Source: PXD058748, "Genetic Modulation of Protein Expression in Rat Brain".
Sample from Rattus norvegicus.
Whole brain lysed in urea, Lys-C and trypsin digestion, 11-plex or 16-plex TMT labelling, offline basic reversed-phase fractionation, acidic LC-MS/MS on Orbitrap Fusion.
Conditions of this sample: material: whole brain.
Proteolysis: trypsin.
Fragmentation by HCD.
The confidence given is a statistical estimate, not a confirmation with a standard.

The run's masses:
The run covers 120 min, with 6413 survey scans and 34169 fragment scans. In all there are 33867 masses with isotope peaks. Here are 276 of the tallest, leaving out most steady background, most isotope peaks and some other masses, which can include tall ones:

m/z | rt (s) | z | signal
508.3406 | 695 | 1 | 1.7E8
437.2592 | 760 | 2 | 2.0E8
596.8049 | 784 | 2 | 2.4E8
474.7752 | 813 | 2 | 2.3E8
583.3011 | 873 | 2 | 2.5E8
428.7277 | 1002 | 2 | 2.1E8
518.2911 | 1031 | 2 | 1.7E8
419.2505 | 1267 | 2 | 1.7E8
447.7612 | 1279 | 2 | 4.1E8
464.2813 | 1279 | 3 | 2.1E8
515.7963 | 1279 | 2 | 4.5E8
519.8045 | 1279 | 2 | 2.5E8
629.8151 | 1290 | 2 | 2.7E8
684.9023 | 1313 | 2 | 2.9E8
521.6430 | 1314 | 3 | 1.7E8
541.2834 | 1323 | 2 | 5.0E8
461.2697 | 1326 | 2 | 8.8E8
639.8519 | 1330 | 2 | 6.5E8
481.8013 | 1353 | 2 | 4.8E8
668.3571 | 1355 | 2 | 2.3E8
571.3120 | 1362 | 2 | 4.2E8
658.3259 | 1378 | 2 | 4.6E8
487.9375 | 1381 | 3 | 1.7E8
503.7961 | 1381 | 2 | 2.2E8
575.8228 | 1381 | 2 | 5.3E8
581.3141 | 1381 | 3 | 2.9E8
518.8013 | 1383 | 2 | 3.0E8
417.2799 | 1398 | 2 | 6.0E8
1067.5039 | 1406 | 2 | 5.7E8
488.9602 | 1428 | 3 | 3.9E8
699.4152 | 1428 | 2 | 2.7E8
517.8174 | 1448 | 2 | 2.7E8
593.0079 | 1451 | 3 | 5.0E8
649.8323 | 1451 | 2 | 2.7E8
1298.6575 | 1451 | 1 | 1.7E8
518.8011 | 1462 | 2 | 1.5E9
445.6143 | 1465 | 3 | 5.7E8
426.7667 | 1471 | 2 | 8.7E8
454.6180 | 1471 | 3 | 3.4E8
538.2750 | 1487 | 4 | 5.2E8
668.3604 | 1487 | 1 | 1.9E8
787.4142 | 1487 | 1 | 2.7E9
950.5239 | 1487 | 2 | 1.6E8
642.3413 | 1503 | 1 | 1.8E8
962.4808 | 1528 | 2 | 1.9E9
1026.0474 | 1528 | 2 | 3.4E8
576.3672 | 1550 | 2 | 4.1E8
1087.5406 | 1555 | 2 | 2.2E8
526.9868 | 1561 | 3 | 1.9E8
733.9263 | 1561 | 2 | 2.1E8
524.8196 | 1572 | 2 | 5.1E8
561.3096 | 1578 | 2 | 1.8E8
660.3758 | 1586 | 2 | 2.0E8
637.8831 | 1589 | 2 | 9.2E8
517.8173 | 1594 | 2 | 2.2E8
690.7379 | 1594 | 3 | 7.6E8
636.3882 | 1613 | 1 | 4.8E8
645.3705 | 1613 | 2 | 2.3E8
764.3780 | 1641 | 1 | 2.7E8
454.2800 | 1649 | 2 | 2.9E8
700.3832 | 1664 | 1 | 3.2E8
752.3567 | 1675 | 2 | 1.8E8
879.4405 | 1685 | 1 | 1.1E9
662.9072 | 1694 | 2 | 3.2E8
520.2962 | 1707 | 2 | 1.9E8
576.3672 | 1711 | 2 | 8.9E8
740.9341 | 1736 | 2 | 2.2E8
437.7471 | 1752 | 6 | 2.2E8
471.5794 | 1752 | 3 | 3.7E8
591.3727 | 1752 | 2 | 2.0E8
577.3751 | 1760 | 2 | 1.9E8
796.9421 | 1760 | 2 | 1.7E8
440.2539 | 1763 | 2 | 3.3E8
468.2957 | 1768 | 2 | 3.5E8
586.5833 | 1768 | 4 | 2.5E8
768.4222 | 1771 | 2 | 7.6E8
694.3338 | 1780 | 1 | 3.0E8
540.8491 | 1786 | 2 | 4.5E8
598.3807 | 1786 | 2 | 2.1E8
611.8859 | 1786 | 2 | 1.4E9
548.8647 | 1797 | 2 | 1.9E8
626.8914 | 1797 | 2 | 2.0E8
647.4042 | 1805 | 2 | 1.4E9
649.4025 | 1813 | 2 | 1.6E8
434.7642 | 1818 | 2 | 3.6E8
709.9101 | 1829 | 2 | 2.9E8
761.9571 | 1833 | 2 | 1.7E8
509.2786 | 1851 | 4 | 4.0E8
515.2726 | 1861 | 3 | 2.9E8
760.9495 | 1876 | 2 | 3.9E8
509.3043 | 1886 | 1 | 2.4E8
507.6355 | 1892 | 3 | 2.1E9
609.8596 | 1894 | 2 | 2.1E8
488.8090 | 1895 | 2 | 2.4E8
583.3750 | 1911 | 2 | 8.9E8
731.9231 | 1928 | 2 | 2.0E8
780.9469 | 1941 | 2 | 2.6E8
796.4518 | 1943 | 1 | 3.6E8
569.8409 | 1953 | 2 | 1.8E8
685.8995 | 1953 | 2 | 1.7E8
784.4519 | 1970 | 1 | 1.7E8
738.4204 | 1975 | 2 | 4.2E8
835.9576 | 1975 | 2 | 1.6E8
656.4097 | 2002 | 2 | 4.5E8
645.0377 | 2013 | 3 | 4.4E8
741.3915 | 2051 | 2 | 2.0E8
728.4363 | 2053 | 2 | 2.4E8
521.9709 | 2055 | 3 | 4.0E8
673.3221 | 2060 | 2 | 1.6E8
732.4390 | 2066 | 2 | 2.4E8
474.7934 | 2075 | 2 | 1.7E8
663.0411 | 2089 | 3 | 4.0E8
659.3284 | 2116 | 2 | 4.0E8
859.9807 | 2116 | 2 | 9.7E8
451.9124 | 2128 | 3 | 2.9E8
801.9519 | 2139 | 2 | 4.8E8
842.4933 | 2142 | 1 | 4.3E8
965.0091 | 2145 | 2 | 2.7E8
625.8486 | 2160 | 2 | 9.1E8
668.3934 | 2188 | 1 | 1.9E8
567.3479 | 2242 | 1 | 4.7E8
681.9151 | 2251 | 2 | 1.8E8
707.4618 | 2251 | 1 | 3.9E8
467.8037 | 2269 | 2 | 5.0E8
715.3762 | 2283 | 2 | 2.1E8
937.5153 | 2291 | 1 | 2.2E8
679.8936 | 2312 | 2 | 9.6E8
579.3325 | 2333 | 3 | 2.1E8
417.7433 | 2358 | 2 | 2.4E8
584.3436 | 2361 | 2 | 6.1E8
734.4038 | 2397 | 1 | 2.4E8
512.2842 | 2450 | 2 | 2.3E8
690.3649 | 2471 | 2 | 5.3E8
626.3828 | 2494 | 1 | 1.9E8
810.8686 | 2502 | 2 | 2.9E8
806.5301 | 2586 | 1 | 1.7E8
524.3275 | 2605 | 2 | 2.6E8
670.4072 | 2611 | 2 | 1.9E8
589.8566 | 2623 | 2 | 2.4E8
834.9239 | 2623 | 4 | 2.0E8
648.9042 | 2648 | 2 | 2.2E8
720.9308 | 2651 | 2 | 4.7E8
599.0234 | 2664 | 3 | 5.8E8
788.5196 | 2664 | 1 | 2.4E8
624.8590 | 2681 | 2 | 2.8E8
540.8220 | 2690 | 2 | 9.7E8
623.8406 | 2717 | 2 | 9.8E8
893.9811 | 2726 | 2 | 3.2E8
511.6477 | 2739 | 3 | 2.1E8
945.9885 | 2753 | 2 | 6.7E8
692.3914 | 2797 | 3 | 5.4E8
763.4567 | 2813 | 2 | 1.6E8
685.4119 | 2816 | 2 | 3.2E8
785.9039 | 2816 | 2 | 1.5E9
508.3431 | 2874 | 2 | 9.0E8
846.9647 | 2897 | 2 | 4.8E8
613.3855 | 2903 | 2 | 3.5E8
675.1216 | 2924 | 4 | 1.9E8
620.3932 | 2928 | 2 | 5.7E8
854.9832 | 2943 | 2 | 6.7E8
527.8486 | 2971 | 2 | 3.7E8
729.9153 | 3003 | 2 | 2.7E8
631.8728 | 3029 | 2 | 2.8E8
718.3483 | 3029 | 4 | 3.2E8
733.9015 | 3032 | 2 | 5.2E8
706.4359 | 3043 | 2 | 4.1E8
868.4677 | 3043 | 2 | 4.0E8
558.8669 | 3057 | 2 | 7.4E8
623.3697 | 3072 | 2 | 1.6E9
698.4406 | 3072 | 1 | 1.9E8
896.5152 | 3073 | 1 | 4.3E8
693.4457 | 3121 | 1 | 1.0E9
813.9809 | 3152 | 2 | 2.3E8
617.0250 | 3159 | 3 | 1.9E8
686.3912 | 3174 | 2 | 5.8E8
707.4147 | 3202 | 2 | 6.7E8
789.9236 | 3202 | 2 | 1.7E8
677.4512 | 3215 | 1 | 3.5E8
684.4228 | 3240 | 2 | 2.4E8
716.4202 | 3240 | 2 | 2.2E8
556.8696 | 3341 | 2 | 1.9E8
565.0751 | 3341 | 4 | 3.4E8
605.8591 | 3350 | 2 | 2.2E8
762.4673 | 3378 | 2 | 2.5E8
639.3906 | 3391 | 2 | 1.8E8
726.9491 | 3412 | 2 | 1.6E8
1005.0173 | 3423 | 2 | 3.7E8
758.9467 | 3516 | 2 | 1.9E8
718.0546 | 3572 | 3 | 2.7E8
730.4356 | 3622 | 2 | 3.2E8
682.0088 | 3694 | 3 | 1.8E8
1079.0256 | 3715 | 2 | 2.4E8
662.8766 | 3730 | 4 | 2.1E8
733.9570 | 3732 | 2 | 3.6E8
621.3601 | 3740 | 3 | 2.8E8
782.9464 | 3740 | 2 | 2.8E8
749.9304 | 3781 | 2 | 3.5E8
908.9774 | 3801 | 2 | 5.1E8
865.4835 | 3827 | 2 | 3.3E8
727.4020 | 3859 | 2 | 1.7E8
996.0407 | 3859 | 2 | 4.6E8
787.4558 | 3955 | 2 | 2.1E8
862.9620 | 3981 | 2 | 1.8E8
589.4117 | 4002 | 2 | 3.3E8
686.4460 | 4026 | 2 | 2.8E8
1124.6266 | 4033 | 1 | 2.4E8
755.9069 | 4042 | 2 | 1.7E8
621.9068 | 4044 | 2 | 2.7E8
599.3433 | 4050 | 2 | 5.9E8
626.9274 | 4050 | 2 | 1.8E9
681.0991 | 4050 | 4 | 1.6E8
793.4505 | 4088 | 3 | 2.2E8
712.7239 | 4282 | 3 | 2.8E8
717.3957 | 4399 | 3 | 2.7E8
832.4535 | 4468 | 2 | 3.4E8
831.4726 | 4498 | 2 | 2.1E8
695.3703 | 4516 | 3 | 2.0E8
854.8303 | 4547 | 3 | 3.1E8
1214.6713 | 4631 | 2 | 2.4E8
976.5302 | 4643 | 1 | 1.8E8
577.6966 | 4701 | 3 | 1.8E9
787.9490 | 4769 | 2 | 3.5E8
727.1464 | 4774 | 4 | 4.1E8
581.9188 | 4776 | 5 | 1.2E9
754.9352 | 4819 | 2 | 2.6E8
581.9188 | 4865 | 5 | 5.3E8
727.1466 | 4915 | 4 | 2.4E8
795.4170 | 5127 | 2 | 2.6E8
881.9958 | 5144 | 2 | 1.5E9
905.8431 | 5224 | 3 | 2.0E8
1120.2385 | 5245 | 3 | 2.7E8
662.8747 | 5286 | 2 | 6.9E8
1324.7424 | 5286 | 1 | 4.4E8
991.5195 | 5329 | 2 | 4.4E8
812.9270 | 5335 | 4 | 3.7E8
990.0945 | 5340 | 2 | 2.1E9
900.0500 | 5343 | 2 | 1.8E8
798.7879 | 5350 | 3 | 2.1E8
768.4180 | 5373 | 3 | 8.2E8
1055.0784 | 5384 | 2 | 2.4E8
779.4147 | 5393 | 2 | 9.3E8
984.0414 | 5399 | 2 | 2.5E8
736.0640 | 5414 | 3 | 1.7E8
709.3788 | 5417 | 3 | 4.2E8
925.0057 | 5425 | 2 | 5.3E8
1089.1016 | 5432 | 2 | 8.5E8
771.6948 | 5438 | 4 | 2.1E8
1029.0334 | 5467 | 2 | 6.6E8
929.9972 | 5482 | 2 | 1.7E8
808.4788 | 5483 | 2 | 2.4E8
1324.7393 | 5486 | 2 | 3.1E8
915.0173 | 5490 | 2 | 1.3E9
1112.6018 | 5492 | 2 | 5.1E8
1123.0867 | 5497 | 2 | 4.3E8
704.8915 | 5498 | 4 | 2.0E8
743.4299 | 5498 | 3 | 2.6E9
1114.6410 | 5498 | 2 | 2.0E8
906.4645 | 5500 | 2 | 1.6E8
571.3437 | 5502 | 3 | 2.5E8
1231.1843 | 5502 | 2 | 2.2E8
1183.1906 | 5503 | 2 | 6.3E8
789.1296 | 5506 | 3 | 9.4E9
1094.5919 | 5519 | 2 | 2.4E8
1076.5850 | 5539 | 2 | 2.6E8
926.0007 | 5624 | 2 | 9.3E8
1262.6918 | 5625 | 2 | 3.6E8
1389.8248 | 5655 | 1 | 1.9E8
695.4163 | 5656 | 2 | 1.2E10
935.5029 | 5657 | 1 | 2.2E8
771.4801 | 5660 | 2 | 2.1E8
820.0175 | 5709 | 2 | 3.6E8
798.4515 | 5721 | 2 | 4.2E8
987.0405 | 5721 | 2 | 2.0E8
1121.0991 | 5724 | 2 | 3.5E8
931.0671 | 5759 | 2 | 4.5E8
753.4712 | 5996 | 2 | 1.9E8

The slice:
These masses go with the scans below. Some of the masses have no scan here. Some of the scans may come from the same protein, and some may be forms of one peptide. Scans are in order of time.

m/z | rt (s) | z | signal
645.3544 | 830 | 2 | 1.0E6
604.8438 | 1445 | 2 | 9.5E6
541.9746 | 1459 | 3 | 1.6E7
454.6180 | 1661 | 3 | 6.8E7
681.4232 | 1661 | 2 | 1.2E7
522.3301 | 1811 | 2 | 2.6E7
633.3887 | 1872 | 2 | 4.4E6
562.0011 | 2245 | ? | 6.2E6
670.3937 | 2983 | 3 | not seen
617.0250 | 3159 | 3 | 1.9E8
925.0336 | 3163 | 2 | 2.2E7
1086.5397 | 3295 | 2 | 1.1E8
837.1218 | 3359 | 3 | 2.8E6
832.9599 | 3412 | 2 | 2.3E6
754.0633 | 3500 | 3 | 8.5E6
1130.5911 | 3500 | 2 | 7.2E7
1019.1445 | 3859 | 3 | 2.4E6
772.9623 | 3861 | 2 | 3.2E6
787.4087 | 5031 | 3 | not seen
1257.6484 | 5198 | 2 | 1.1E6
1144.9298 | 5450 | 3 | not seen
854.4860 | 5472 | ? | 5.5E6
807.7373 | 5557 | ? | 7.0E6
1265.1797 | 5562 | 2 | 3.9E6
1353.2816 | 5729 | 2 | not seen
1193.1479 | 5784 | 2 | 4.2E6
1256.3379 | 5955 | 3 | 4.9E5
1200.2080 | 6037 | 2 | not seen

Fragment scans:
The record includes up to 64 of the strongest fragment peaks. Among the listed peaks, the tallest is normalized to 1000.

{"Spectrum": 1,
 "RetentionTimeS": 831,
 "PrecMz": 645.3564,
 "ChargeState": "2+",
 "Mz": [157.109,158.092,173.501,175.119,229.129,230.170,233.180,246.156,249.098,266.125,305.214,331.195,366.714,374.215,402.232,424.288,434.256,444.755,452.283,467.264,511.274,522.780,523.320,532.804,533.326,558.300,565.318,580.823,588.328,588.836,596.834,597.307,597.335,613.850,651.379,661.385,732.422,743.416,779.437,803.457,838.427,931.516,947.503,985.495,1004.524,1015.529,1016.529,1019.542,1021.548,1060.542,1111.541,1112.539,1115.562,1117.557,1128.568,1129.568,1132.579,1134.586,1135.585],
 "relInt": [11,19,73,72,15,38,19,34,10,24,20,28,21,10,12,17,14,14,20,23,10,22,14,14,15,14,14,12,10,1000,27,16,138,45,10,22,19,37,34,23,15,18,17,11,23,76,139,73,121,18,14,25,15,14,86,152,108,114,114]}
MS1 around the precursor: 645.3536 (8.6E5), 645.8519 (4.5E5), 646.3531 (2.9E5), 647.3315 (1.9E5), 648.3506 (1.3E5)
Leading candidate: [TMTpro]-FAQQHQAR
Probability correct: 0.90
From: NADH dehydrogenase [ubiquinone] flavoprotein 1, mitochondrial (Ndufv1, A0A8I6ALF5)
Identified fragments: y1 at 175.119, y2 at 246.156, y3 at 374.215, y4 at 511.274, y7 at 838.427, b1 at 452.283, b2 at 523.320, b3 at 651.379, b4 at 779.437, b6 2+ at 522.780, b7 2+ at 558.300, y1-H2O at 157.109, y1-NH3 at 158.092, y2-NH3 at 229.129, a1 at 424.288, cleaved tag at 305.214

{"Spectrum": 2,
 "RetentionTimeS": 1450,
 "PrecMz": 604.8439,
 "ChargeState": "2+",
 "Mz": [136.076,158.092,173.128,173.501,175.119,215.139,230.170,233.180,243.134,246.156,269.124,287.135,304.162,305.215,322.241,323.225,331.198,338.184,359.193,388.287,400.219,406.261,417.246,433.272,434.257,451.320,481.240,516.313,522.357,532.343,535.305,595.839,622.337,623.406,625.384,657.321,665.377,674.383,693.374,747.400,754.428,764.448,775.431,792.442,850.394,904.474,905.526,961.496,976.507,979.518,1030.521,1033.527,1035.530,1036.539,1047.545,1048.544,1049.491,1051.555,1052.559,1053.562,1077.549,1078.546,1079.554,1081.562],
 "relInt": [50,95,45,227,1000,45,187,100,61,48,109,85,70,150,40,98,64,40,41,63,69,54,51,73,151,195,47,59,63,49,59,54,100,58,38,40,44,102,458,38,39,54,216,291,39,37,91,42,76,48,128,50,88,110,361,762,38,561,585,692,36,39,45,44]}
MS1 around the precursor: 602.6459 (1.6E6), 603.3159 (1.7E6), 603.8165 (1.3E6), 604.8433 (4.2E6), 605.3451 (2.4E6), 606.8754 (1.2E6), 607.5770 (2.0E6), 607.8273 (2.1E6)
Leading candidate: [TMTpro]-ETSAVLER
Probability correct: 0.99
From: Phosphatase and actin regulator 2 (Phactr2, P62025)
Identified fragments: y1 at 175.119, y2 at 304.162, y3 at 417.246, y4 at 516.313, y6 at 674.383, y7 at 775.431, b1 at 434.257, b2 at 535.305, b3 at 622.337, b4 at 693.374, b5 at 792.442, b6 at 905.526, y1-NH3 at 158.092, y2-NH3 at 287.135, y3-NH3 at 400.219, a1 at 406.261, a4 at 665.377, a5 at 764.448, precursor-H2O 2+ at 595.839, internal TSAV at 359.193, cleaved tag at 305.215

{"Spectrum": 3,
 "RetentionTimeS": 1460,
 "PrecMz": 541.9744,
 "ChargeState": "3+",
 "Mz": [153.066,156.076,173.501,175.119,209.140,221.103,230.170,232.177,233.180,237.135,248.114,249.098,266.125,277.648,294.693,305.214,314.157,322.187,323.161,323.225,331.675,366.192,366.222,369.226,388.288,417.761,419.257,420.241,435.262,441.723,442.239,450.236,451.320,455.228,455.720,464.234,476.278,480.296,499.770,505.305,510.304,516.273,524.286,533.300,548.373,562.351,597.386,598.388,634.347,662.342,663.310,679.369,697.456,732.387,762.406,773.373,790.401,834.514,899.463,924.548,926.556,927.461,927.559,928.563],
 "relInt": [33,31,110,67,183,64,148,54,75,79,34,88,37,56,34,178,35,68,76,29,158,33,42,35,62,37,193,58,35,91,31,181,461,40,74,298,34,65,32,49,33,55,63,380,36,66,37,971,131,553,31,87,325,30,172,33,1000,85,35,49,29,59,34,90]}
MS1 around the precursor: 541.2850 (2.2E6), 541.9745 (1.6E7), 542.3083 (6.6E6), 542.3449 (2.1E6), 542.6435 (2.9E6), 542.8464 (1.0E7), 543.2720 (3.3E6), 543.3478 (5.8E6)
Leading candidate: [TMTpro]-NNEQHVFK[TMTpro]
Probability correct: 0.99
From: Complement C2 (Q7TP05)
Identified fragments: y1 at 451.320, y2 at 598.388, y3 at 697.456, y4 at 834.514, y4 2+ at 417.761, b1 at 419.257, b2 at 533.300, b3 at 662.342, b4 at 790.401, b5 at 927.461, b5 2+ at 464.234, b2-NH3 at 516.273, b4-NH3 at 773.373, b5-H2O 2+ at 455.228, b5-NH3 2+ at 455.720, a2 at 505.305, a3 at 634.347, a4 at 762.406, a5 at 899.463, internal HV-CO at 209.140, internal HV at 237.135, internal QH at 266.125, cleaved tag at 305.214

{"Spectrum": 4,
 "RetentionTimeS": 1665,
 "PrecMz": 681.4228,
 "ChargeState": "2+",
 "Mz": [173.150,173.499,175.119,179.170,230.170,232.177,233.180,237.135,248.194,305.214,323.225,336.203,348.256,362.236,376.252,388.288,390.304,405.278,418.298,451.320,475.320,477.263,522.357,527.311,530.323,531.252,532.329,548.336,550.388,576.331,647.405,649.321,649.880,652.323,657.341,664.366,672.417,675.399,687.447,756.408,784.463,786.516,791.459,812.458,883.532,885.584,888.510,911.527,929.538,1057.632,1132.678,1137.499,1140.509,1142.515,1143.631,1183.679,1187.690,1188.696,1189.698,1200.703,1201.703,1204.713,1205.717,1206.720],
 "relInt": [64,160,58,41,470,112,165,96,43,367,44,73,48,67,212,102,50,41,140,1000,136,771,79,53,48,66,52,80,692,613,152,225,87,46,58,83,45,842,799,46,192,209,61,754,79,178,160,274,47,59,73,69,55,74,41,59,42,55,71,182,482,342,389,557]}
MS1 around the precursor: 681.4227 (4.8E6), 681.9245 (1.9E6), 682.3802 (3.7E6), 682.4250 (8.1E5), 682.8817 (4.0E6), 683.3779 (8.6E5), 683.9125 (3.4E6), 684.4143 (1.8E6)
Leading candidate: [TMTpro]-GDVVHVK[TMTpro]
Probability correct: 0.99
From: inorganic diphosphatase (Ppa2, D4A830)
Identified fragments: y1 at 451.320, y2 at 550.388, y3 at 687.447, y4 at 786.516, y5 at 885.584, b1 at 362.236, b2 at 477.263, b3 at 576.331, b4 at 675.399, b5 at 812.458, b6 at 911.527, a3 at 548.336, a4 at 647.405, a5 at 784.463, a6 at 883.532, precursor-H2O 2+ at 672.417, internal VH at 237.135, internal VVH at 336.203, cleaved tag at 305.214

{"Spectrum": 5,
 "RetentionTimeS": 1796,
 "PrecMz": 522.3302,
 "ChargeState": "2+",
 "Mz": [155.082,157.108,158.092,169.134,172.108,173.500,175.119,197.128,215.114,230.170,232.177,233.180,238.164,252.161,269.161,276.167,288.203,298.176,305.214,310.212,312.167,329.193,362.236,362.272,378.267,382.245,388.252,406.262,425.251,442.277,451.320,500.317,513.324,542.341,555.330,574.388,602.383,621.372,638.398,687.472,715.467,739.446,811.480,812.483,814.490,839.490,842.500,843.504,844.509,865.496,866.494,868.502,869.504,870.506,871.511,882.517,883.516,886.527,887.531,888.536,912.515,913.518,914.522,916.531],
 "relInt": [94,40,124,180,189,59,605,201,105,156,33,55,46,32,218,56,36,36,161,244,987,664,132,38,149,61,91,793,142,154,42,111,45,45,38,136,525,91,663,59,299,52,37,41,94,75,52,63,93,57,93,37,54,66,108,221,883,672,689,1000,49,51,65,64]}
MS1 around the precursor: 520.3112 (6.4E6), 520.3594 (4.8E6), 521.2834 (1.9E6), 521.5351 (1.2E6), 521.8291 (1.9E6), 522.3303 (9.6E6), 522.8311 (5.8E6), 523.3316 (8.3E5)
Leading candidate: [TMTpro]-TPVLPGR
Probability correct: 0.75
From: Metabotropic glycine receptor (Gpr158, D4A6L0), if the peptide is right
Identified fragments: y1 at 175.119, y3 at 329.193, y4 at 442.277, y6 at 638.398, b1 at 406.262, b3 at 602.383, b4 at 715.467, y1-H2O at 157.108, y1-NH3 at 158.092, y2-NH3 at 215.114, y3-NH3 at 312.167, y4-NH3 at 425.251, y6-NH3 at 621.372, a1 at 378.267, a3 at 574.388, a4 at 687.472, precursor-H2O 2+ at 513.324, internal PG at 155.082, internal PV-CO at 169.134, internal PV at 197.128, internal PVL at 310.212, cleaved tag at 305.214

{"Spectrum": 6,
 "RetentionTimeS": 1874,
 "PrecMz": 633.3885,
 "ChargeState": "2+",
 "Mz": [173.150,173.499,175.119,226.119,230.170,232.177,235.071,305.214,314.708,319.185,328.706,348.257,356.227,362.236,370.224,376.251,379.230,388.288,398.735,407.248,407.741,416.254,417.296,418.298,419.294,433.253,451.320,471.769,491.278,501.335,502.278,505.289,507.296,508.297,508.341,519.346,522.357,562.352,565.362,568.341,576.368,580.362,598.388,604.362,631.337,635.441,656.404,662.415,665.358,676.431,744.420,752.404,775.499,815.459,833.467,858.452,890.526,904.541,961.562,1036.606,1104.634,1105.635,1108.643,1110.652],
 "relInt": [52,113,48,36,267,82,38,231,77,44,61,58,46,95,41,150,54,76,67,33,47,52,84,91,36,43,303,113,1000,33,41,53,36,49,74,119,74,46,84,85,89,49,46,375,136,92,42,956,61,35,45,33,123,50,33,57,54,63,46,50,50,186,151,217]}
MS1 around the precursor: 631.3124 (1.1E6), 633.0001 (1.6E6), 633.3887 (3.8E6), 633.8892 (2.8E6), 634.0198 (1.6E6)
Leading candidate: [TMTpro]-ADIPGGK[TMTpro]
Probability correct: 0.99
From: Serpin family F member 2 (Serpinf2, A0A8I6AQI7)
Identified fragments: y1 at 451.320, y2 at 508.341, y3 at 565.362, y4 at 662.415, y5 at 775.499, y6 at 890.526, b1 at 376.251, b2 at 491.278, b3 at 604.362, b6 at 815.459, a1 at 348.257, a3 at 576.368, cleaved tag at 305.214

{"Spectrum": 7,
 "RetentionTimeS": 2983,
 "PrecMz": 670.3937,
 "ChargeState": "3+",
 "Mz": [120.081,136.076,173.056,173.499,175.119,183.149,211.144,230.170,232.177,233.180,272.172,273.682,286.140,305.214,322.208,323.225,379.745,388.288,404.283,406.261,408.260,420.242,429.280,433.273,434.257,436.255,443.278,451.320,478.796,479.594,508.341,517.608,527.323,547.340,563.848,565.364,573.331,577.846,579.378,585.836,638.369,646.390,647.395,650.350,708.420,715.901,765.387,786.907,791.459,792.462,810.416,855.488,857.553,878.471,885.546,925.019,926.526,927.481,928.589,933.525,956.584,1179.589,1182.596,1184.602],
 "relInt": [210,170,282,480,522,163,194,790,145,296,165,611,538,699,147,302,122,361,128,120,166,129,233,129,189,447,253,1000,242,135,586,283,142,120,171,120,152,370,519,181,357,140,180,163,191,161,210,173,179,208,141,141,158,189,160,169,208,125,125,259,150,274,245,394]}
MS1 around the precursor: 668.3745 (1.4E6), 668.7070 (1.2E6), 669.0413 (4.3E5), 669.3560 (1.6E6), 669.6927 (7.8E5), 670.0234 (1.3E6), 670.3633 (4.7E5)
Leading candidate: [TMTpro]-REPVVAPTFEAGK[TMTpro]
Probability correct: 0.99
From: Protein BEX1 (Bex1, Q3MKQ2)
Identified fragments: y1 at 451.320, y2 at 508.341, y3 at 579.378, y4 at 708.420, y5 at 855.488, b5 at 885.546, b5 2+ at 443.278, b6 at 956.584, b6 2+ at 478.796, b7 2+ at 527.323, b8 2+ at 577.846, b10 2+ at 715.901, b2-NH3 at 573.331, a5 at 857.553, a6 at 928.589, imm(F) at 120.081, cleaved tag at 305.214

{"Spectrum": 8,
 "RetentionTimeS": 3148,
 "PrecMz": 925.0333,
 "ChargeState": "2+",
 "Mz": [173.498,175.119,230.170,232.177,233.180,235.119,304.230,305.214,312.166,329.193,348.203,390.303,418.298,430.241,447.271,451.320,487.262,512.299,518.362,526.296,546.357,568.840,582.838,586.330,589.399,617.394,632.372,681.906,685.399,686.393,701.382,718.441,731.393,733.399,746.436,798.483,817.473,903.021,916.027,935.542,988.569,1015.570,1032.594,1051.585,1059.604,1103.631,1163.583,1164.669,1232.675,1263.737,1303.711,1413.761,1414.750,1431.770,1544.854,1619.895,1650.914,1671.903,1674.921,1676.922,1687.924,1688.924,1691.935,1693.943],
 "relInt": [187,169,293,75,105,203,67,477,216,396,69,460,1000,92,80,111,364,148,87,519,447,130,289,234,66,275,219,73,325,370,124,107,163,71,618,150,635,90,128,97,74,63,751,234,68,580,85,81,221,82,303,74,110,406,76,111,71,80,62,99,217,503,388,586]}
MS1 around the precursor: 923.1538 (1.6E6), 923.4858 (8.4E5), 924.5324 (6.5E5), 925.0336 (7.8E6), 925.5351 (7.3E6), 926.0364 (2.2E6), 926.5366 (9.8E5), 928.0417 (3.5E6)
Leading candidate: [TMTpro]-LQAEAPHIVVGTPGR
Probability correct: 0.99
From: Eukaryotic initiation factor 4A-II (Eif4a2, Q5RKI1)
Identified fragments: y1 at 175.119, y3 at 329.193, y4 at 430.241, y5 at 487.262, y6 at 586.330, y7 at 685.399, y8 at 798.483, y9 at 935.542, y10 at 1032.594, y11 at 1103.631, y12 at 1232.675, y13 at 1303.711, y14 at 1431.770, b1 at 418.298, b2 at 546.357, b3 at 617.394, b4 at 746.436, b5 at 817.473, b7 at 1051.585, b7 2+ at 526.296, b8 at 1164.669, b8 2+ at 582.838, b9 at 1263.737, b9 2+ at 632.372, b10 2+ at 681.906, y3-NH3 at 312.166, y10-NH3 at 1015.570, y14-H2O at 1413.761, y14-NH3 at 1414.750, a1 at 390.303, a2 at 518.362, a3 at 589.399, a4 at 718.441, precursor-H2O 2+ at 916.027, internal PH at 235.119, internal PHI at 348.203, internal PHIV at 447.271, cleaved tag at 305.214

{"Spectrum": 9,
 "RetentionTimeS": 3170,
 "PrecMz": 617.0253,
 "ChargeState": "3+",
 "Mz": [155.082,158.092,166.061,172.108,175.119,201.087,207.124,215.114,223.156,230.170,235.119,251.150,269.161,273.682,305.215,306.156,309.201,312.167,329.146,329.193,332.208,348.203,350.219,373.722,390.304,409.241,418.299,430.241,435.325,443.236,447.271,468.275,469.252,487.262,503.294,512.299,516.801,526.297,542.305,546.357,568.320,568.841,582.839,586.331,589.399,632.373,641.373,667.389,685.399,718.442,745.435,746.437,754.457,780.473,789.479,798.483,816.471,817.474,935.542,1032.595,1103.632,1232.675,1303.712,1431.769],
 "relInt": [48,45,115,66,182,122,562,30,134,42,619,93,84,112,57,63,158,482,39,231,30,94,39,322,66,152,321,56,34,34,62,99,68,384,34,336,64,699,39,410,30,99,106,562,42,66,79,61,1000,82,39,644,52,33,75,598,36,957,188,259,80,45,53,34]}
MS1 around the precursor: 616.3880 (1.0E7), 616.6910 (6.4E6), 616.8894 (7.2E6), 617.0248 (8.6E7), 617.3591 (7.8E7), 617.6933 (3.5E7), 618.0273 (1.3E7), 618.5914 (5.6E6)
The same neutral mass as scan 8, at another charge and at about the same time. Shared peaks include scan 8's y7, y8, y9, y10, y11, y12, y13 and y14.
Leading candidate: [TMTpro]-LQAEAPHIVVGTPGR
Probability correct: 0.99
From: Eukaryotic initiation factor 4A-II (Eif4a2, Q5RKI1)
Identified fragments: y1 at 175.119, y3 at 329.193, y4 at 430.241, y5 at 487.262, y6 at 586.331, y7 at 685.399, y8 at 798.483, y9 at 935.542, y9 2+ at 468.275, y10 at 1032.595, y10 2+ at 516.801, y11 at 1103.632, y12 at 1232.675, y13 at 1303.712, y14 at 1431.769, b1 at 418.299, b2 at 546.357, b4 at 746.437, b5 at 817.474, b7 2+ at 526.297, b8 2+ at 582.839, b9 2+ at 632.373, y1-NH3 at 158.092, y2-NH3 at 215.114, y3-NH3 at 312.167, y5-H2O at 469.252, y6-H2O at 568.320, y7-H2O at 667.389, y8-H2O at 780.473, a1 at 390.304, a3 at 589.399, a4 at 718.442, a5 at 789.479, internal PG at 155.082, internal AE at 201.087, internal PH-CO at 207.124, internal HI-CO at 223.156, internal PH at 235.119, internal HI at 251.150, internal APH at 306.156, internal QAE at 329.146, internal PHI at 348.203, internal HIV at 350.219, internal PHIV at 447.271, cleaved tag at 305.215

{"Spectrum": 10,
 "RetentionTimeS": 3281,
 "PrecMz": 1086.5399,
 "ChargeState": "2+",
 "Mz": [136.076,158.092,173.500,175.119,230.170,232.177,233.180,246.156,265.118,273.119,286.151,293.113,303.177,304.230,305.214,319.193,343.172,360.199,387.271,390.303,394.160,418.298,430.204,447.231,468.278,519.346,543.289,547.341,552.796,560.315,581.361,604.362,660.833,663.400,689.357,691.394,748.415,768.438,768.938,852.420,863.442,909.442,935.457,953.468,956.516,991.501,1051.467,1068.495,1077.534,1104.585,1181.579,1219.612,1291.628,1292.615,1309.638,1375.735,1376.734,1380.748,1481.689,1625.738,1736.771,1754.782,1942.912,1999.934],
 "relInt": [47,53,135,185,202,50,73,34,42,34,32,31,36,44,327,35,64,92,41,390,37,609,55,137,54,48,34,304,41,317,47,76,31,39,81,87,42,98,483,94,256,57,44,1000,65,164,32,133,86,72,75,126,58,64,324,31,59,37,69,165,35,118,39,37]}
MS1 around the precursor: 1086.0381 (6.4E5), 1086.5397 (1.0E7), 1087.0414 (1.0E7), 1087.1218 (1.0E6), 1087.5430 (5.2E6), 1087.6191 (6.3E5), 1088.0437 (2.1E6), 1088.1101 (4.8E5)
Leading candidate: [TMTpro]-IEGSGDQIDTYELSGGAR
Probability correct: 0.99
From: Dynamin-1 (Dnm1, P21575)
Identified fragments: y1 at 175.119, y2 at 246.156, y3 at 303.177, y4 at 360.199, y5 at 447.231, y6 at 560.315, y7 at 689.357, y8 at 852.420, y9 at 953.468, y10 at 1068.495, y11 at 1181.579, y12 at 1309.638, y14 at 1481.689, y16 at 1625.738, y17 at 1754.782, b1 at 418.298, b2 at 547.341, b3 at 604.362, b4 at 691.394, b5 at 748.415, b6 at 863.442, b7 at 991.501, b8 at 1104.585, b9 at 1219.612, y1-NH3 at 158.092, y3-NH3 at 286.151, y4-NH3 at 343.172, y5-NH3 at 430.204, y6-NH3 at 543.289, y9-H2O at 935.457, y10-NH3 at 1051.467, y12-H2O at 1291.628, y12-NH3 at 1292.615, y17-H2O at 1736.771, a1 at 390.303, a2 at 519.346, a4 at 663.400, precursor-H2O 2+ at 1077.534, internal TY at 265.118, internal SGGA at 273.119, internal YE at 293.113, internal TYE at 394.160, imm(Y) at 136.076, cleaved tag at 305.214

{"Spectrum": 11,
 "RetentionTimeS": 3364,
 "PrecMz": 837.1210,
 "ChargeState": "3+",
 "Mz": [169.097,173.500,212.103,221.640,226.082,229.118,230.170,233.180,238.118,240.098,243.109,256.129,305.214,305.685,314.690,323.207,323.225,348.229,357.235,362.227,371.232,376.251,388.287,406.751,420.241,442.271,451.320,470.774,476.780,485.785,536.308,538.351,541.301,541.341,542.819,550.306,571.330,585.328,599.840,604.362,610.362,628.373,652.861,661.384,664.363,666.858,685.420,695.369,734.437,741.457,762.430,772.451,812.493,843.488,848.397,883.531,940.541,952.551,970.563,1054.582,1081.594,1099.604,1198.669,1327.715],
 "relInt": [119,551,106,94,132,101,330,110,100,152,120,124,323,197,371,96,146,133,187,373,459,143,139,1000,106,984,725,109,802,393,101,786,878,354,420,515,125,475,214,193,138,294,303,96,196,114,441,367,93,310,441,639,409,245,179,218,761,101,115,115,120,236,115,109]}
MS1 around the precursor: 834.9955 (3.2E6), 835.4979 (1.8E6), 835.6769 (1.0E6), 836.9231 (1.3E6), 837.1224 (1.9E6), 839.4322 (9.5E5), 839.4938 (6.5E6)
Leading candidate: [TMTpro]-HVSIAASEVEQNPASFSK[TMTpro]
Probability correct: 0.99
From: Metabotropic glycine receptor (Gpr158, D4A6L0)
Identified fragments: y1 at 451.320, y2 at 538.351, y3 at 685.420, y4 at 772.451, y5 at 843.488, y6 at 940.541, y6 2+ at 470.774, y7 at 1054.582, b1 at 442.271, b1 2+ at 221.640, b2 at 541.341, b3 at 628.373, b3 2+ at 314.690, b4 at 741.457, b4 2+ at 371.232, b5 at 812.493, b5 2+ at 406.751, b6 at 883.531, b7 at 970.563, b7 2+ at 485.785, b8 at 1099.604, b8 2+ at 550.306, b9 at 1198.669, b9 2+ at 599.840, b10 at 1327.715, b10 2+ at 664.363, b3-H2O at 610.362, b3-H2O 2+ at 305.685, b4-H2O 2+ at 362.227, b7-H2O at 952.551, b7-H2O 2+ at 476.780, b8-H2O at 1081.594, b8-H2O 2+ at 541.301, internal PA at 169.097, internal NP at 212.103, internal EV at 229.118, internal PAS-H2O at 238.118, internal QN at 243.109, internal PAS at 256.129, cleaved tag at 305.214

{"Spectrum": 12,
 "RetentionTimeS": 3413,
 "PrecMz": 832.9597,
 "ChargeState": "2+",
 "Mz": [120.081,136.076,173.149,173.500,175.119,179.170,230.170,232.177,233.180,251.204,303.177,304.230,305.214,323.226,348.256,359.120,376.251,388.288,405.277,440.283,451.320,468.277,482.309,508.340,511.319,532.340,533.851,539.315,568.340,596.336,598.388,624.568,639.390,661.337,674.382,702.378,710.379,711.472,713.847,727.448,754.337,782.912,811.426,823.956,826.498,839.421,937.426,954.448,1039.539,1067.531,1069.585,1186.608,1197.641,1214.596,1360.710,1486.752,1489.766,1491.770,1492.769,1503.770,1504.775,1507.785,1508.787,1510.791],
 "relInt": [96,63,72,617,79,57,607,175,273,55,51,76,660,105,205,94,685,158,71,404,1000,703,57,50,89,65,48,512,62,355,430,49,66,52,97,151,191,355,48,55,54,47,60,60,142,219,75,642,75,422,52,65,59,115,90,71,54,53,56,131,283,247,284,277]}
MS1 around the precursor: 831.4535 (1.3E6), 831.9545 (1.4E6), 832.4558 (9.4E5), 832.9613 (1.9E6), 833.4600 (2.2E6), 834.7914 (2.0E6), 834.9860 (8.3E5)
Leading candidate: [TMTpro]-YQNEDLFK[TMTpro]
Probability correct: 0.99
From: FAST kinase domain-containing protein 2, mitochondrial (Fastkd2, Q5M7V7)
Identified fragments: y1 at 451.320, y2 at 598.388, y3 at 711.472, y4 at 826.498, y6 at 1069.585, y7 at 1197.641, b1 at 468.277, b2 at 596.336, b3 at 710.379, b4 at 839.421, b5 at 954.448, b6 at 1067.531, b7 at 1214.596, b5-NH3 at 937.426, a1 at 440.283, a2 at 568.340, a4 at 811.426, a6 at 1039.539, a7 at 1186.608, precursor-H2O 2+ at 823.956, internal NED at 359.120, imm(F) at 120.081, imm(Y) at 136.076, cleaved tag at 305.214

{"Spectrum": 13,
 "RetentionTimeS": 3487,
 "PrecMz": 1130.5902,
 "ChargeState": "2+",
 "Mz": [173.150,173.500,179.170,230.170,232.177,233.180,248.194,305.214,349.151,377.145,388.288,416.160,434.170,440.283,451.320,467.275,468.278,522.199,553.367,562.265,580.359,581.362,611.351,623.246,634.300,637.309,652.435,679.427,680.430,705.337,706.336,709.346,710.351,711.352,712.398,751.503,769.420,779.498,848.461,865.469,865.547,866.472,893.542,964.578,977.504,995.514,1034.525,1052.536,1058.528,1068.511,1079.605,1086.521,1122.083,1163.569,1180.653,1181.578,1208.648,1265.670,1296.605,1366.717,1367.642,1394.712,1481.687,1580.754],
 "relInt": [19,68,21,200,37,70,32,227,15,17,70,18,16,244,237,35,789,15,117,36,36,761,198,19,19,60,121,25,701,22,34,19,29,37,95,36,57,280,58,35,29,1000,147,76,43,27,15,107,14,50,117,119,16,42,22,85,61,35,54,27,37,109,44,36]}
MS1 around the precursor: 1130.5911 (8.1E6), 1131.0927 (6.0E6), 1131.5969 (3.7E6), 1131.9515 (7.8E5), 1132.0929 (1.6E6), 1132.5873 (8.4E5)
Leading candidate: [TMTpro]-YLVVNADEGEPGTC[Carbamidomethyl]K[TMTpro]
Probability correct: 0.99
From: NADH dehydrogenase [ubiquinone] flavoprotein 1, mitochondrial (Ndufv1, A0A8I6ALF5)
Identified fragments: y1 at 451.320, y2 at 611.351, y3 at 712.398, y4 at 769.420, y5 at 866.472, y6 at 995.514, y7 at 1052.536, y8 at 1181.578, y9 at 1296.605, y10 at 1367.642, y11 at 1481.687, y12 at 1580.754, b1 at 468.278, b2 at 581.362, b3 at 680.430, b4 at 779.498, b5 at 893.542, b6 at 964.578, b7 at 1079.605, b8 at 1208.648, b9 at 1265.670, b10 at 1394.712, y5-H2O at 848.461, y6-H2O at 977.504, y7-H2O at 1034.525, y8-H2O at 1163.569, a1 at 440.283, a2 at 553.367, a3 at 652.435, a4 at 751.503, a5 at 865.547, a8 at 1180.653, a10 at 1366.717, precursor-NH3 2+ at 1122.083, internal PGTC[Carbamidomethyl] at 416.160, cleaved tag at 305.214

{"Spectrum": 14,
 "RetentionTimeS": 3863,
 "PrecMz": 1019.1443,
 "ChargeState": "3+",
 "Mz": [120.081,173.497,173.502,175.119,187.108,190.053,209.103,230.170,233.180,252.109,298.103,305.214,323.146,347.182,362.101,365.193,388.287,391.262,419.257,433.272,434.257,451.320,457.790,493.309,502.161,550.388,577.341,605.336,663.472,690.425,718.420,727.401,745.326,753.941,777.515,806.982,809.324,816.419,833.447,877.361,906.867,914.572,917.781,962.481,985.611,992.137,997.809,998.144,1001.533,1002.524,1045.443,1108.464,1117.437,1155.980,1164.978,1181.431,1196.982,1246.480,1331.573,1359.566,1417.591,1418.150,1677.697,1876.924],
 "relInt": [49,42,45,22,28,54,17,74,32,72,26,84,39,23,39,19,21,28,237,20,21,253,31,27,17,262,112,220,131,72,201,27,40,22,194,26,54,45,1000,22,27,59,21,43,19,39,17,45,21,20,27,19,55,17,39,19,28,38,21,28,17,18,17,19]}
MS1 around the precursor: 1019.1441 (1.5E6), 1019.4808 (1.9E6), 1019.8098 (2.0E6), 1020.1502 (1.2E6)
Leading candidate: [Acetyl]-M[Oxidation]DGYQRPC[Carbamidomethyl]DEIGFNAEEAHNIVK[TMTpro]
Probability correct: 0.99
From: Dynein light chain Tctex-type 3 (Dynlt3, Q5XI90)
Identified fragments: y1 at 451.320, y2 at 550.388, y3 at 663.472, y4 at 777.515, y5 at 914.572, y5 2+ at 457.790, y6 at 985.611, y6 2+ at 493.309, y21 3+ at 917.781, b1 at 190.053, b3 at 362.101, b6 at 809.324, b9 at 1181.431, b15 2+ at 906.867, b20 2+ at 1196.982, b3-CH4SO at 298.103, b6-CH4SO at 745.326, b9-CH4SO at 1117.437, b10-CH4SO at 1246.480, b11-CH4SO at 1359.566, b14-CH4SO at 1677.697, precursor-CH4SO 3+ at 997.809, internal AHN at 323.146, internal HNI at 365.193, internal PC[Carbamidomethyl]DE at 502.161, imm(F) at 120.081, cleaved tag at 305.214, precursor-CH4SO 3+ 13C at 998.144

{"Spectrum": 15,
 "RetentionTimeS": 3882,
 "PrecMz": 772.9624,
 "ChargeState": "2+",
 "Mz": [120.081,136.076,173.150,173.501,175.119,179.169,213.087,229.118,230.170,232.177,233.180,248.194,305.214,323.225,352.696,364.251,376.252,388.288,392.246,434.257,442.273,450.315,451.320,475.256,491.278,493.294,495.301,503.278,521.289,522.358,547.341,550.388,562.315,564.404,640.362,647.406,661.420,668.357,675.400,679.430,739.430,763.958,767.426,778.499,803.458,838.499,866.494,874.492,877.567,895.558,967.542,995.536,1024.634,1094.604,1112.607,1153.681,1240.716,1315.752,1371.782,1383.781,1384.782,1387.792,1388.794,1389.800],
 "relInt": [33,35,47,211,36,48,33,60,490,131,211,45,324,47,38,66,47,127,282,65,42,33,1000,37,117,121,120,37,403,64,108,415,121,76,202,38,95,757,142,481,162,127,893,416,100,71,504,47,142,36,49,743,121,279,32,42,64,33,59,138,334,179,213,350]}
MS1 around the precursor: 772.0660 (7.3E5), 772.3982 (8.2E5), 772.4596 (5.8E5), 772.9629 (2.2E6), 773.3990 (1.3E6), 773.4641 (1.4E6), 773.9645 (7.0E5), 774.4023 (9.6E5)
Leading candidate: [TMTpro]-SEFVVEVK[TMTpro]
Probability correct: 0.99
From: Cell surface glycoprotein MUC18 (Mcam, Q9EPF2)
Identified fragments: y1 at 451.320, y2 at 550.388, y3 at 679.430, y4 at 778.499, y5 at 877.567, y6 at 1024.634, y7 at 1153.681, b1 at 392.246, b2 at 521.289, b3 at 668.357, b4 at 767.426, b5 at 866.494, b6 at 995.536, b7 at 1094.604, y3-H2O at 661.420, b2-H2O at 503.278, a1 at 364.251, a2 at 493.294, a3 at 640.362, a4 at 739.430, a5 at 838.499, a6 at 967.542, precursor-H2O 2+ at 763.958, internal VE at 229.118, internal EFVV at 475.256, imm(F) at 120.081, cleaved tag at 305.214

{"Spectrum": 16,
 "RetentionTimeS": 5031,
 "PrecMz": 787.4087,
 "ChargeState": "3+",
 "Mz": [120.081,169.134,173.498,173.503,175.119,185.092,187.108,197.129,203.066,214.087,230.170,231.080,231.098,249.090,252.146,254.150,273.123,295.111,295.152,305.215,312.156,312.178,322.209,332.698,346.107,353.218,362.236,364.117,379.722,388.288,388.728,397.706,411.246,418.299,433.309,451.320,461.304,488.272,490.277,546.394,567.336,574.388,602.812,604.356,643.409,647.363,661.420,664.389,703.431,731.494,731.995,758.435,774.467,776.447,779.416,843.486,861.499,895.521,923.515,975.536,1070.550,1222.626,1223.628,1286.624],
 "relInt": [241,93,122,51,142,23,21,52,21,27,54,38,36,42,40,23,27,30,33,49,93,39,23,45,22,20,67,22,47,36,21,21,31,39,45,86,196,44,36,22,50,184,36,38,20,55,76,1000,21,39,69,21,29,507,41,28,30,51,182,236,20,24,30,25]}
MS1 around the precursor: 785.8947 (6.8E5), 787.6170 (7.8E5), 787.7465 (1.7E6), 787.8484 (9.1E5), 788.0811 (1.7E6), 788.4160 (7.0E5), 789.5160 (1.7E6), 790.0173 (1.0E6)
Leading candidate: [TMTpro]-GVLSDFM[Oxidation]TDVPVDPGVVHR
Probability correct: 0.99
From: Tumor protein D54 (Tpd52l2, Q6PCT3)
Identified fragments: y1 at 175.119, y2 at 312.178, y3 at 411.246, y5 at 567.336, y6 at 664.389, y6 2+ at 332.698, y7 at 779.416, y9 at 975.536, y9 2+ at 488.272, b1 at 362.236, b2 at 461.304, b3 at 574.388, b4 at 661.420, b5 at 776.447, b6 at 923.515, b7 at 1070.550, b9 at 1286.624, y2-NH3 at 295.152, y6-NH3 at 647.363, b4-H2O at 643.409, b5-H2O at 758.435, b9-CH4SO at 1222.626, a2 at 433.309, a3 at 546.394, a6 at 895.521, internal VP-CO at 169.134, internal VP at 197.129, internal SD at 203.066, internal M[Oxidation]T-H2O at 231.080, internal M[Oxidation]T at 249.090, internal PGV at 254.150, internal FM[Oxidation] at 295.111, internal DVP at 312.156, internal M[Oxidation]TD-H2O at 346.107, internal PGVV at 353.218, internal M[Oxidation]TD at 364.117, internal PGVVH at 490.277, imm(F) at 120.081, cleaved tag at 305.215, b9-CH4SO 13C at 1223.628

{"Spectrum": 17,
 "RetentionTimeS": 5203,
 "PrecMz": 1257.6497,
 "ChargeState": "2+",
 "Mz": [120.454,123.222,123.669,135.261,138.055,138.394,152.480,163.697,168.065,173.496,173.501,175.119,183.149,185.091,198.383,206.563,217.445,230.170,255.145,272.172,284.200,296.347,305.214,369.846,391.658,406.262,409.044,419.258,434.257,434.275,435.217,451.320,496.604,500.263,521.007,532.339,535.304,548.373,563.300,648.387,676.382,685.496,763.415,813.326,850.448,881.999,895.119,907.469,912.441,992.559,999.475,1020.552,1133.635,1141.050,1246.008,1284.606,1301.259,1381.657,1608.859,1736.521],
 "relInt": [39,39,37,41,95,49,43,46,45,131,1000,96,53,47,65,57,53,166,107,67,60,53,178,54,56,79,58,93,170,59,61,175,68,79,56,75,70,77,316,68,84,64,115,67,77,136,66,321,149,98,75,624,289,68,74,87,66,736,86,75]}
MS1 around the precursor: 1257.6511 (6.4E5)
Leading candidate: [TMTpro]-EELSSGLLPPTSSPMPSPMPR
Probability correct: 0.99
From: Microtubule-associated protein (Map4, A0A8I5ZRQ1)
Identified fragments: y1 at 175.119, y2 at 272.172, y4 at 500.263, y8 at 912.441, y9 at 999.475, y12 at 1284.606, y13 at 1381.657, b1 at 434.257, b2 at 563.300, b3 at 676.382, b4 at 763.415, b5 at 850.448, b6 at 907.469, b7 at 1020.552, b8 at 1133.635, y2-NH3 at 255.145, a1 at 406.262, a2 at 535.304, a3 at 648.387, a7 at 992.559, internal SP at 185.091, cleaved tag at 305.214

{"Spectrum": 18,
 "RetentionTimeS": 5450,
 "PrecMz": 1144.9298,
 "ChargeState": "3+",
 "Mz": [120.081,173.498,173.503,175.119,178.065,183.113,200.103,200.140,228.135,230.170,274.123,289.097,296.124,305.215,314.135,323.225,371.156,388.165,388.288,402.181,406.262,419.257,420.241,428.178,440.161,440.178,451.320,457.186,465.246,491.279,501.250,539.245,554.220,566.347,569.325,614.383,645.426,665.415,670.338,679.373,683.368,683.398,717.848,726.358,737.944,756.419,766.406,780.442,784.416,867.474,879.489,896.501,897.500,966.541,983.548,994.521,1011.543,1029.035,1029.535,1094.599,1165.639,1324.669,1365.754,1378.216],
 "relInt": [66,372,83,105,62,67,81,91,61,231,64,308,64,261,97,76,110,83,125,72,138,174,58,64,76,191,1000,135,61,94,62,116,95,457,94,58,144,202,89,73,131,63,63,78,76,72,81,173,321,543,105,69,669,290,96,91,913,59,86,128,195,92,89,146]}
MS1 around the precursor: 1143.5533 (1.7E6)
Leading candidate: [TMTpro]-TYNTINPTDGSVIC[Carbamidomethyl]QVSLAQVSDVDK[TMTpro]
Probability correct: 0.99
From: Cytosolic 10-formyltetrahydrofolate dehydrogenase (Aldh1l1, P28037)
Identified fragments: y1 at 451.320, y2 at 566.347, y3 at 665.415, y4 at 780.442, y5 at 867.474, y6 at 966.541, y7 at 1094.599, y8 at 1165.639, y10 at 1365.754, b1 at 406.262, b2 at 569.325, b3 at 683.368, b4 at 784.416, b5 at 897.500, b6 at 1011.543, b9 at 1324.669, b4-H2O at 766.406, b5-H2O at 879.489, b6-NH3 at 994.521, a4 at 756.419, a6 at 983.548, internal AQ at 200.103, internal IN-CO at 200.140, internal IN at 228.135, internal IC[Carbamidomethyl] at 274.123, internal C[Carbamidomethyl]Q at 289.097, internal PTD-H2O at 296.124, internal PTD at 314.135, internal PTDG at 371.156, internal C[Carbamidomethyl]QV at 388.165, internal IC[Carbamidomethyl]Q at 402.181, internal NPTD at 428.178, internal VIC[Carbamidomethyl]Q at 501.250, cleaved tag at 305.215

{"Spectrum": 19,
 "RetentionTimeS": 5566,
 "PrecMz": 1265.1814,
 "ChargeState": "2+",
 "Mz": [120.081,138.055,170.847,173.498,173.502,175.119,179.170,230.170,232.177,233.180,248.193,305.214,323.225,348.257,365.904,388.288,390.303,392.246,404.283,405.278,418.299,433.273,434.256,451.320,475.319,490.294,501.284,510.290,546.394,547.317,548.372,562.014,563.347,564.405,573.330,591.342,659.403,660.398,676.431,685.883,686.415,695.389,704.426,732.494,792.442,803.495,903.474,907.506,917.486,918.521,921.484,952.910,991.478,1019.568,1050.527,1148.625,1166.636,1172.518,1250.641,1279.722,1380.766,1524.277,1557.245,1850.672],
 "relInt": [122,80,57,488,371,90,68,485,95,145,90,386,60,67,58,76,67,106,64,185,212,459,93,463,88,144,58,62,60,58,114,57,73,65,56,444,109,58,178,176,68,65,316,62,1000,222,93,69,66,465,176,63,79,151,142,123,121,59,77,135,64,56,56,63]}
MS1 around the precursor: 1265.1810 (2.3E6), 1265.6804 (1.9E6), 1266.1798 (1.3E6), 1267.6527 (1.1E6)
Leading candidate: [TMTpro]-QGTIVDTFLTVEEPK[TMTpro]ED
Probability correct: 0.99
From: Dysbindin domain-containing protein 1 (Dbndd1, Q5M831)
Identified fragments: y3 at 695.389, y4 at 792.442, y5 at 921.484, y6 at 1050.527, y8 at 1250.641, b1 at 433.273, b2 at 490.294, b3 at 591.342, b4 at 704.426, b5 at 803.495, b6 at 918.521, b7 at 1019.568, b8 at 1166.636, b9 at 1279.722, b10 at 1380.766, y5-H2O at 903.474, b3-H2O at 573.330, b4-H2O at 686.415, b8-H2O at 1148.625, a1 at 405.278, a3 at 563.347, a4 at 676.431, internal EPK[TMTpro] at 659.403, imm(F) at 120.081, cleaved tag at 305.214

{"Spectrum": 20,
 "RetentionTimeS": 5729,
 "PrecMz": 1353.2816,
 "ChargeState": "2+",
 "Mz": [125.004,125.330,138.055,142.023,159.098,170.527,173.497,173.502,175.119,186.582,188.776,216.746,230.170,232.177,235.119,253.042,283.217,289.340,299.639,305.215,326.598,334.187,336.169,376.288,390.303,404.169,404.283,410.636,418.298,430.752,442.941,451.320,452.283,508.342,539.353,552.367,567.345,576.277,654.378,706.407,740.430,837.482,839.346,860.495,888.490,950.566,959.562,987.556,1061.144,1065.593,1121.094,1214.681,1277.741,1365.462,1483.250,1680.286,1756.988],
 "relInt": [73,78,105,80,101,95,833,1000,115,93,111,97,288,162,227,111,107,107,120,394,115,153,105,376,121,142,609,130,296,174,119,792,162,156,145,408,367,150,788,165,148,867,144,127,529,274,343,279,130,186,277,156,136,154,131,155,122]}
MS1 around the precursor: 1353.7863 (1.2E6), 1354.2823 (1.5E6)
Leading candidate: [TMTpro]-VYSPHVLNLTLVDLPGMTK[TMTpro]
Probability correct: 0.99
From: Dynamin-1 (Dnm1, P21575)
Identified fragments: y1 at 451.320, y2 at 552.367, y4 at 740.430, y5 at 837.482, y6 at 950.566, y7 at 1065.593, y9 at 1277.741, b1 at 404.283, b2 at 567.345, b3 at 654.378, b5 at 888.490, b6 at 987.556, b8 at 1214.681, a1 at 376.288, a2 at 539.353, a5 at 860.495, a6 at 959.562, internal PH at 235.119, internal PHV at 334.187, cleaved tag at 305.215

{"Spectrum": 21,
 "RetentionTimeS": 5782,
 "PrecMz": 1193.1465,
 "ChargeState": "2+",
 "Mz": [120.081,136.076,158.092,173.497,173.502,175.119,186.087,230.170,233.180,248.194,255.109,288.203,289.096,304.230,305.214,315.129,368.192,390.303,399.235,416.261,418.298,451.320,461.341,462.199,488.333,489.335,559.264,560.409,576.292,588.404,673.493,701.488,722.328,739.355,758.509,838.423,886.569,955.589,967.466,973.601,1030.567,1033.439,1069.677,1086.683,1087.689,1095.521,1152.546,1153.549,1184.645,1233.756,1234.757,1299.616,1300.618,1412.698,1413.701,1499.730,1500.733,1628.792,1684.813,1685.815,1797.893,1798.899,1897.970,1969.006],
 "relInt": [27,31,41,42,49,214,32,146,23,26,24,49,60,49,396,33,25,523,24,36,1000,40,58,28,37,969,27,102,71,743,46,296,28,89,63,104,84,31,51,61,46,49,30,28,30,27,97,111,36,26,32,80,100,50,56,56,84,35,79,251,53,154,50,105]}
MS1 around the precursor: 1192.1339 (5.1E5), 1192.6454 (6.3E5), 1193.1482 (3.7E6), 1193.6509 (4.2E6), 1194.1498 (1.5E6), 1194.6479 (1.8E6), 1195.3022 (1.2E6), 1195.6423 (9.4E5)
Leading candidate: [TMTpro]-IAVIGQSLFGQEVYC[Carbamidomethyl]QLR
Probability correct: 0.99
From: Cytosolic 10-formyltetrahydrofolate dehydrogenase (Aldh1l1, P28037)
Identified fragments: y1 at 175.119, y2 at 288.203, y3 at 416.261, y4 at 576.292, y5 at 739.355, y6 at 838.423, y7 at 967.466, y8 at 1095.521, y9 at 1152.546, y10 at 1299.616, y11 at 1412.698, y12 at 1499.730, y14 at 1684.813, y15 at 1797.893, b1 at 418.298, b2 at 489.335, b3 at 588.404, b4 at 701.488, b5 at 758.509, b6 at 886.569, b7 at 973.601, b8 at 1086.683, b9 at 1233.756, y1-NH3 at 158.092, y3-NH3 at 399.235, y4-NH3 at 559.264, y5-NH3 at 722.328, b7-H2O at 955.589, a1 at 390.303, a2 at 461.341, a3 at 560.409, a4 at 673.493, precursor-NH3 2+ at 1184.645, internal GQ at 186.087, internal C[Carbamidomethyl]Q at 289.096, internal GQE at 315.129, internal FGQE at 462.199, imm(F) at 120.081, imm(Y) at 136.076, cleaved tag at 305.214, b8 13C at 1087.689, y9 13C at 1153.549, b9 13C at 1234.757, y10 13C at 1300.618, y11 13C at 1413.701, y12 13C at 1500.733

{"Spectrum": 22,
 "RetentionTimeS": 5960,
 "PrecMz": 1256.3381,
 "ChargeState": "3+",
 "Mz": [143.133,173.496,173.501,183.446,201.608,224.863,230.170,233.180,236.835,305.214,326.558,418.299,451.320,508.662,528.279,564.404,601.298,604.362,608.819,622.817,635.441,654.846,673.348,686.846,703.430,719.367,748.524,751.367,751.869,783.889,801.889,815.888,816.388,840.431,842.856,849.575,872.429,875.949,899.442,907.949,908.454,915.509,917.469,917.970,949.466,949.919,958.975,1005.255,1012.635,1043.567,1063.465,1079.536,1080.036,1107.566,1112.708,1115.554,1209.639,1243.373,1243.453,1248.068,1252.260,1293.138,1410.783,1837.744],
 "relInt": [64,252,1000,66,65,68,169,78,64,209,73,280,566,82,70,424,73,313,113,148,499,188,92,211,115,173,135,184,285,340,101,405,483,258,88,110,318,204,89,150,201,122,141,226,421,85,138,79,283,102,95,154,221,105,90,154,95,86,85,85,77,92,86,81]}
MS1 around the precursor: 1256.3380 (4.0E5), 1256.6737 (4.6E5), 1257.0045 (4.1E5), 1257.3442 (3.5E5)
Leading candidate: [TMTpro]-LADVM[Oxidation]EQHQEELATIEALDAGAVYTLALK[TMTpro]
Probability correct: 0.99
From: Cytosolic 10-formyltetrahydrofolate dehydrogenase (Aldh1l1, P28037)
Identified fragments: y1 at 451.320, y2 at 564.404, y3 at 635.441, y4 at 748.524, y5 at 849.575, y6 at 1012.635, b1 at 418.299, b3 at 604.362, b4 at 703.430, b7 at 1107.566, b8 2+ at 622.817, b9 2+ at 686.846, b10 2+ at 751.367, b11 2+ at 815.888, b12 2+ at 872.429, b13 2+ at 907.949, b16 2+ at 1079.536, b21 2+ at 1293.138, b6-CH4SO at 915.509, b7-CH4SO at 1043.567, b13-NH3 2+ at 899.442, b14-H2O 2+ at 949.466, cleaved tag at 305.214, b10 2+ 13C at 751.869, b11 2+ 13C at 816.388, b13 2+ 13C at 908.454, b16 2+ 13C at 1080.036

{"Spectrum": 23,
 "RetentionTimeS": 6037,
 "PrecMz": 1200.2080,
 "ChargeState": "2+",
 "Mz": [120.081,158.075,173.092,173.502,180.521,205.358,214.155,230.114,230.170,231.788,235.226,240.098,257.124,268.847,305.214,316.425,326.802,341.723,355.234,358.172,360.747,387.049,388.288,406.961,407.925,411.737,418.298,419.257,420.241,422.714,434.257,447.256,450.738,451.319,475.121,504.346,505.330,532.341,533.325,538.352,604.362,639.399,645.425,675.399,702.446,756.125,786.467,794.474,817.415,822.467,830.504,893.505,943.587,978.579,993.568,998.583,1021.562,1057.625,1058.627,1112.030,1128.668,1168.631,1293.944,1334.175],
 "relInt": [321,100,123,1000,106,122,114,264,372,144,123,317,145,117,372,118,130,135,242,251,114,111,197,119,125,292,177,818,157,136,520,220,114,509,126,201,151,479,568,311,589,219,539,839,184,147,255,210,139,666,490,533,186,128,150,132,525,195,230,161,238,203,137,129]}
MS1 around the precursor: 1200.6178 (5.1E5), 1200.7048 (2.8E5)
Leading candidate: [TMTpro]-NILGQINALTGTLFTSK[TMTpro]
Probability correct: 0.99
From: Elongation factor-like GTPase 1 (Efl1, A6JCK4)
Identified fragments: y1 at 451.319, y2 at 538.352, y3 at 639.399, y4 at 786.467, b1 at 419.257, b2 at 532.341, b3 at 645.425, b4 at 702.446, b5 at 830.504, b6 at 943.587, b7 at 1057.625, b8 at 1128.668, a2 at 504.346, imm(F) at 120.081, cleaved tag at 305.214, b7 13C at 1058.627

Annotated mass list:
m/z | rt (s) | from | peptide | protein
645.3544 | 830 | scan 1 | [TMTpro]-FAQQHQAR | Ndufv1
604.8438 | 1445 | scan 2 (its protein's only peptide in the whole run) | [TMTpro]-ETSAVLER | Phactr2 (rests on one peptide)
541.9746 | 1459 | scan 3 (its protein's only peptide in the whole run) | [TMTpro]-NNEQHVFK[TMTpro] | Complement C2 (Q7TP05) (rests on one peptide)
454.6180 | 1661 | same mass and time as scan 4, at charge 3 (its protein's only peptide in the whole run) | [TMTpro]-GDVVHVK[TMTpro] | Ppa2 (rests on one peptide)
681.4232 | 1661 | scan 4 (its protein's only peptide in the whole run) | [TMTpro]-GDVVHVK[TMTpro] | Ppa2 (rests on one peptide)
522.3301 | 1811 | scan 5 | [TMTpro]-TPVLPGR (uncertain) | Gpr158, if the peptide is right
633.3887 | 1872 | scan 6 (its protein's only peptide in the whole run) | [TMTpro]-ADIPGGK[TMTpro] | Serpinf2 (rests on one peptide)
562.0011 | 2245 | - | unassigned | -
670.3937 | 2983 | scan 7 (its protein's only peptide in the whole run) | [TMTpro]-REPVVAPTFEAGK[TMTpro] | Bex1 (rests on one peptide)
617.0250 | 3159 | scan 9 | [TMTpro]-LQAEAPHIVVGTPGR | Eif4a2
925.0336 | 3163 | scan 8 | [TMTpro]-LQAEAPHIVVGTPGR | Eif4a2
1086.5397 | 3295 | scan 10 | [TMTpro]-IEGSGDQIDTYELSGGAR | Dnm1
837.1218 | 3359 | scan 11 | [TMTpro]-HVSIAASEVEQNPASFSK[TMTpro] | Gpr158
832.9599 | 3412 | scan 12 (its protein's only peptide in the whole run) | [TMTpro]-YQNEDLFK[TMTpro] | Fastkd2 (rests on one peptide)
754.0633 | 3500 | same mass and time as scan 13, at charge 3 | [TMTpro]-YLVVNADEGEPGTC[Carbamidomethyl]K[TMTpro] | Ndufv1
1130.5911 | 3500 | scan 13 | [TMTpro]-YLVVNADEGEPGTC[Carbamidomethyl]K[TMTpro] | Ndufv1
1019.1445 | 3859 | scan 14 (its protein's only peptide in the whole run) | [Acetyl]-M[Oxidation]DGYQRPC[Carbamidomethyl]DEIGFNAEEAHNIVK[TMTpro] | Dynlt3 (rests on one peptide)
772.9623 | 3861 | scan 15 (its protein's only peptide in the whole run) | [TMTpro]-SEFVVEVK[TMTpro] | Mcam (rests on one peptide)
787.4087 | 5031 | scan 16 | [TMTpro]-GVLSDFM[Oxidation]TDVPVDPGVVHR | Tpd52l2
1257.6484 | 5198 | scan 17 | [TMTpro]-EELSSGLLPPTSSPMPSPMPR | Map4
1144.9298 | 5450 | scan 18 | [TMTpro]-TYNTINPTDGSVIC[Carbamidomethyl]QVSLAQVSDVDK[TMTpro] | Aldh1l1
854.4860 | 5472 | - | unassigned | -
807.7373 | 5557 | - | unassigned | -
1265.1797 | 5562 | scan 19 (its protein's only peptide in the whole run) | [TMTpro]-QGTIVDTFLTVEEPK[TMTpro]ED | Dbndd1 (rests on one peptide)
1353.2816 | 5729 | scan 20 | [TMTpro]-VYSPHVLNLTLVDLPGMTK[TMTpro] | Dnm1
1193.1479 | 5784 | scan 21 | [TMTpro]-IAVIGQSLFGQEVYC[Carbamidomethyl]QLR | Aldh1l1
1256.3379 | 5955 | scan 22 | [TMTpro]-LADVM[Oxidation]EQHQEELATIEALDAGAVYTLALK[TMTpro] | Aldh1l1
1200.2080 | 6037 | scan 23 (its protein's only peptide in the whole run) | [TMTpro]-NILGQINALTGTLFTSK[TMTpro] | Efl1 (rests on one peptide)

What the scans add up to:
- Scans 1 and 13: 2 peptides of NADH dehydrogenase [ubiquinone] flavoprotein 1, mitochondrial (Ndufv1, A0A8I6ALF5). These scans cover residues 112-126 and 453-460 of its 464 residues.
- Scans 10 and 20: 2 peptides of Dynamin-1 (Dnm1, P21575). These scans cover residues 124-142 and 344-361 of its 864 residues.
- Scans 18, 21 and 22: 3 peptides of Cytosolic 10-formyltetrahydrofolate dehydrogenase (Aldh1l1, P28037). These scans cover residues 3-20, 438-463 and 492-520 of its 902 residues.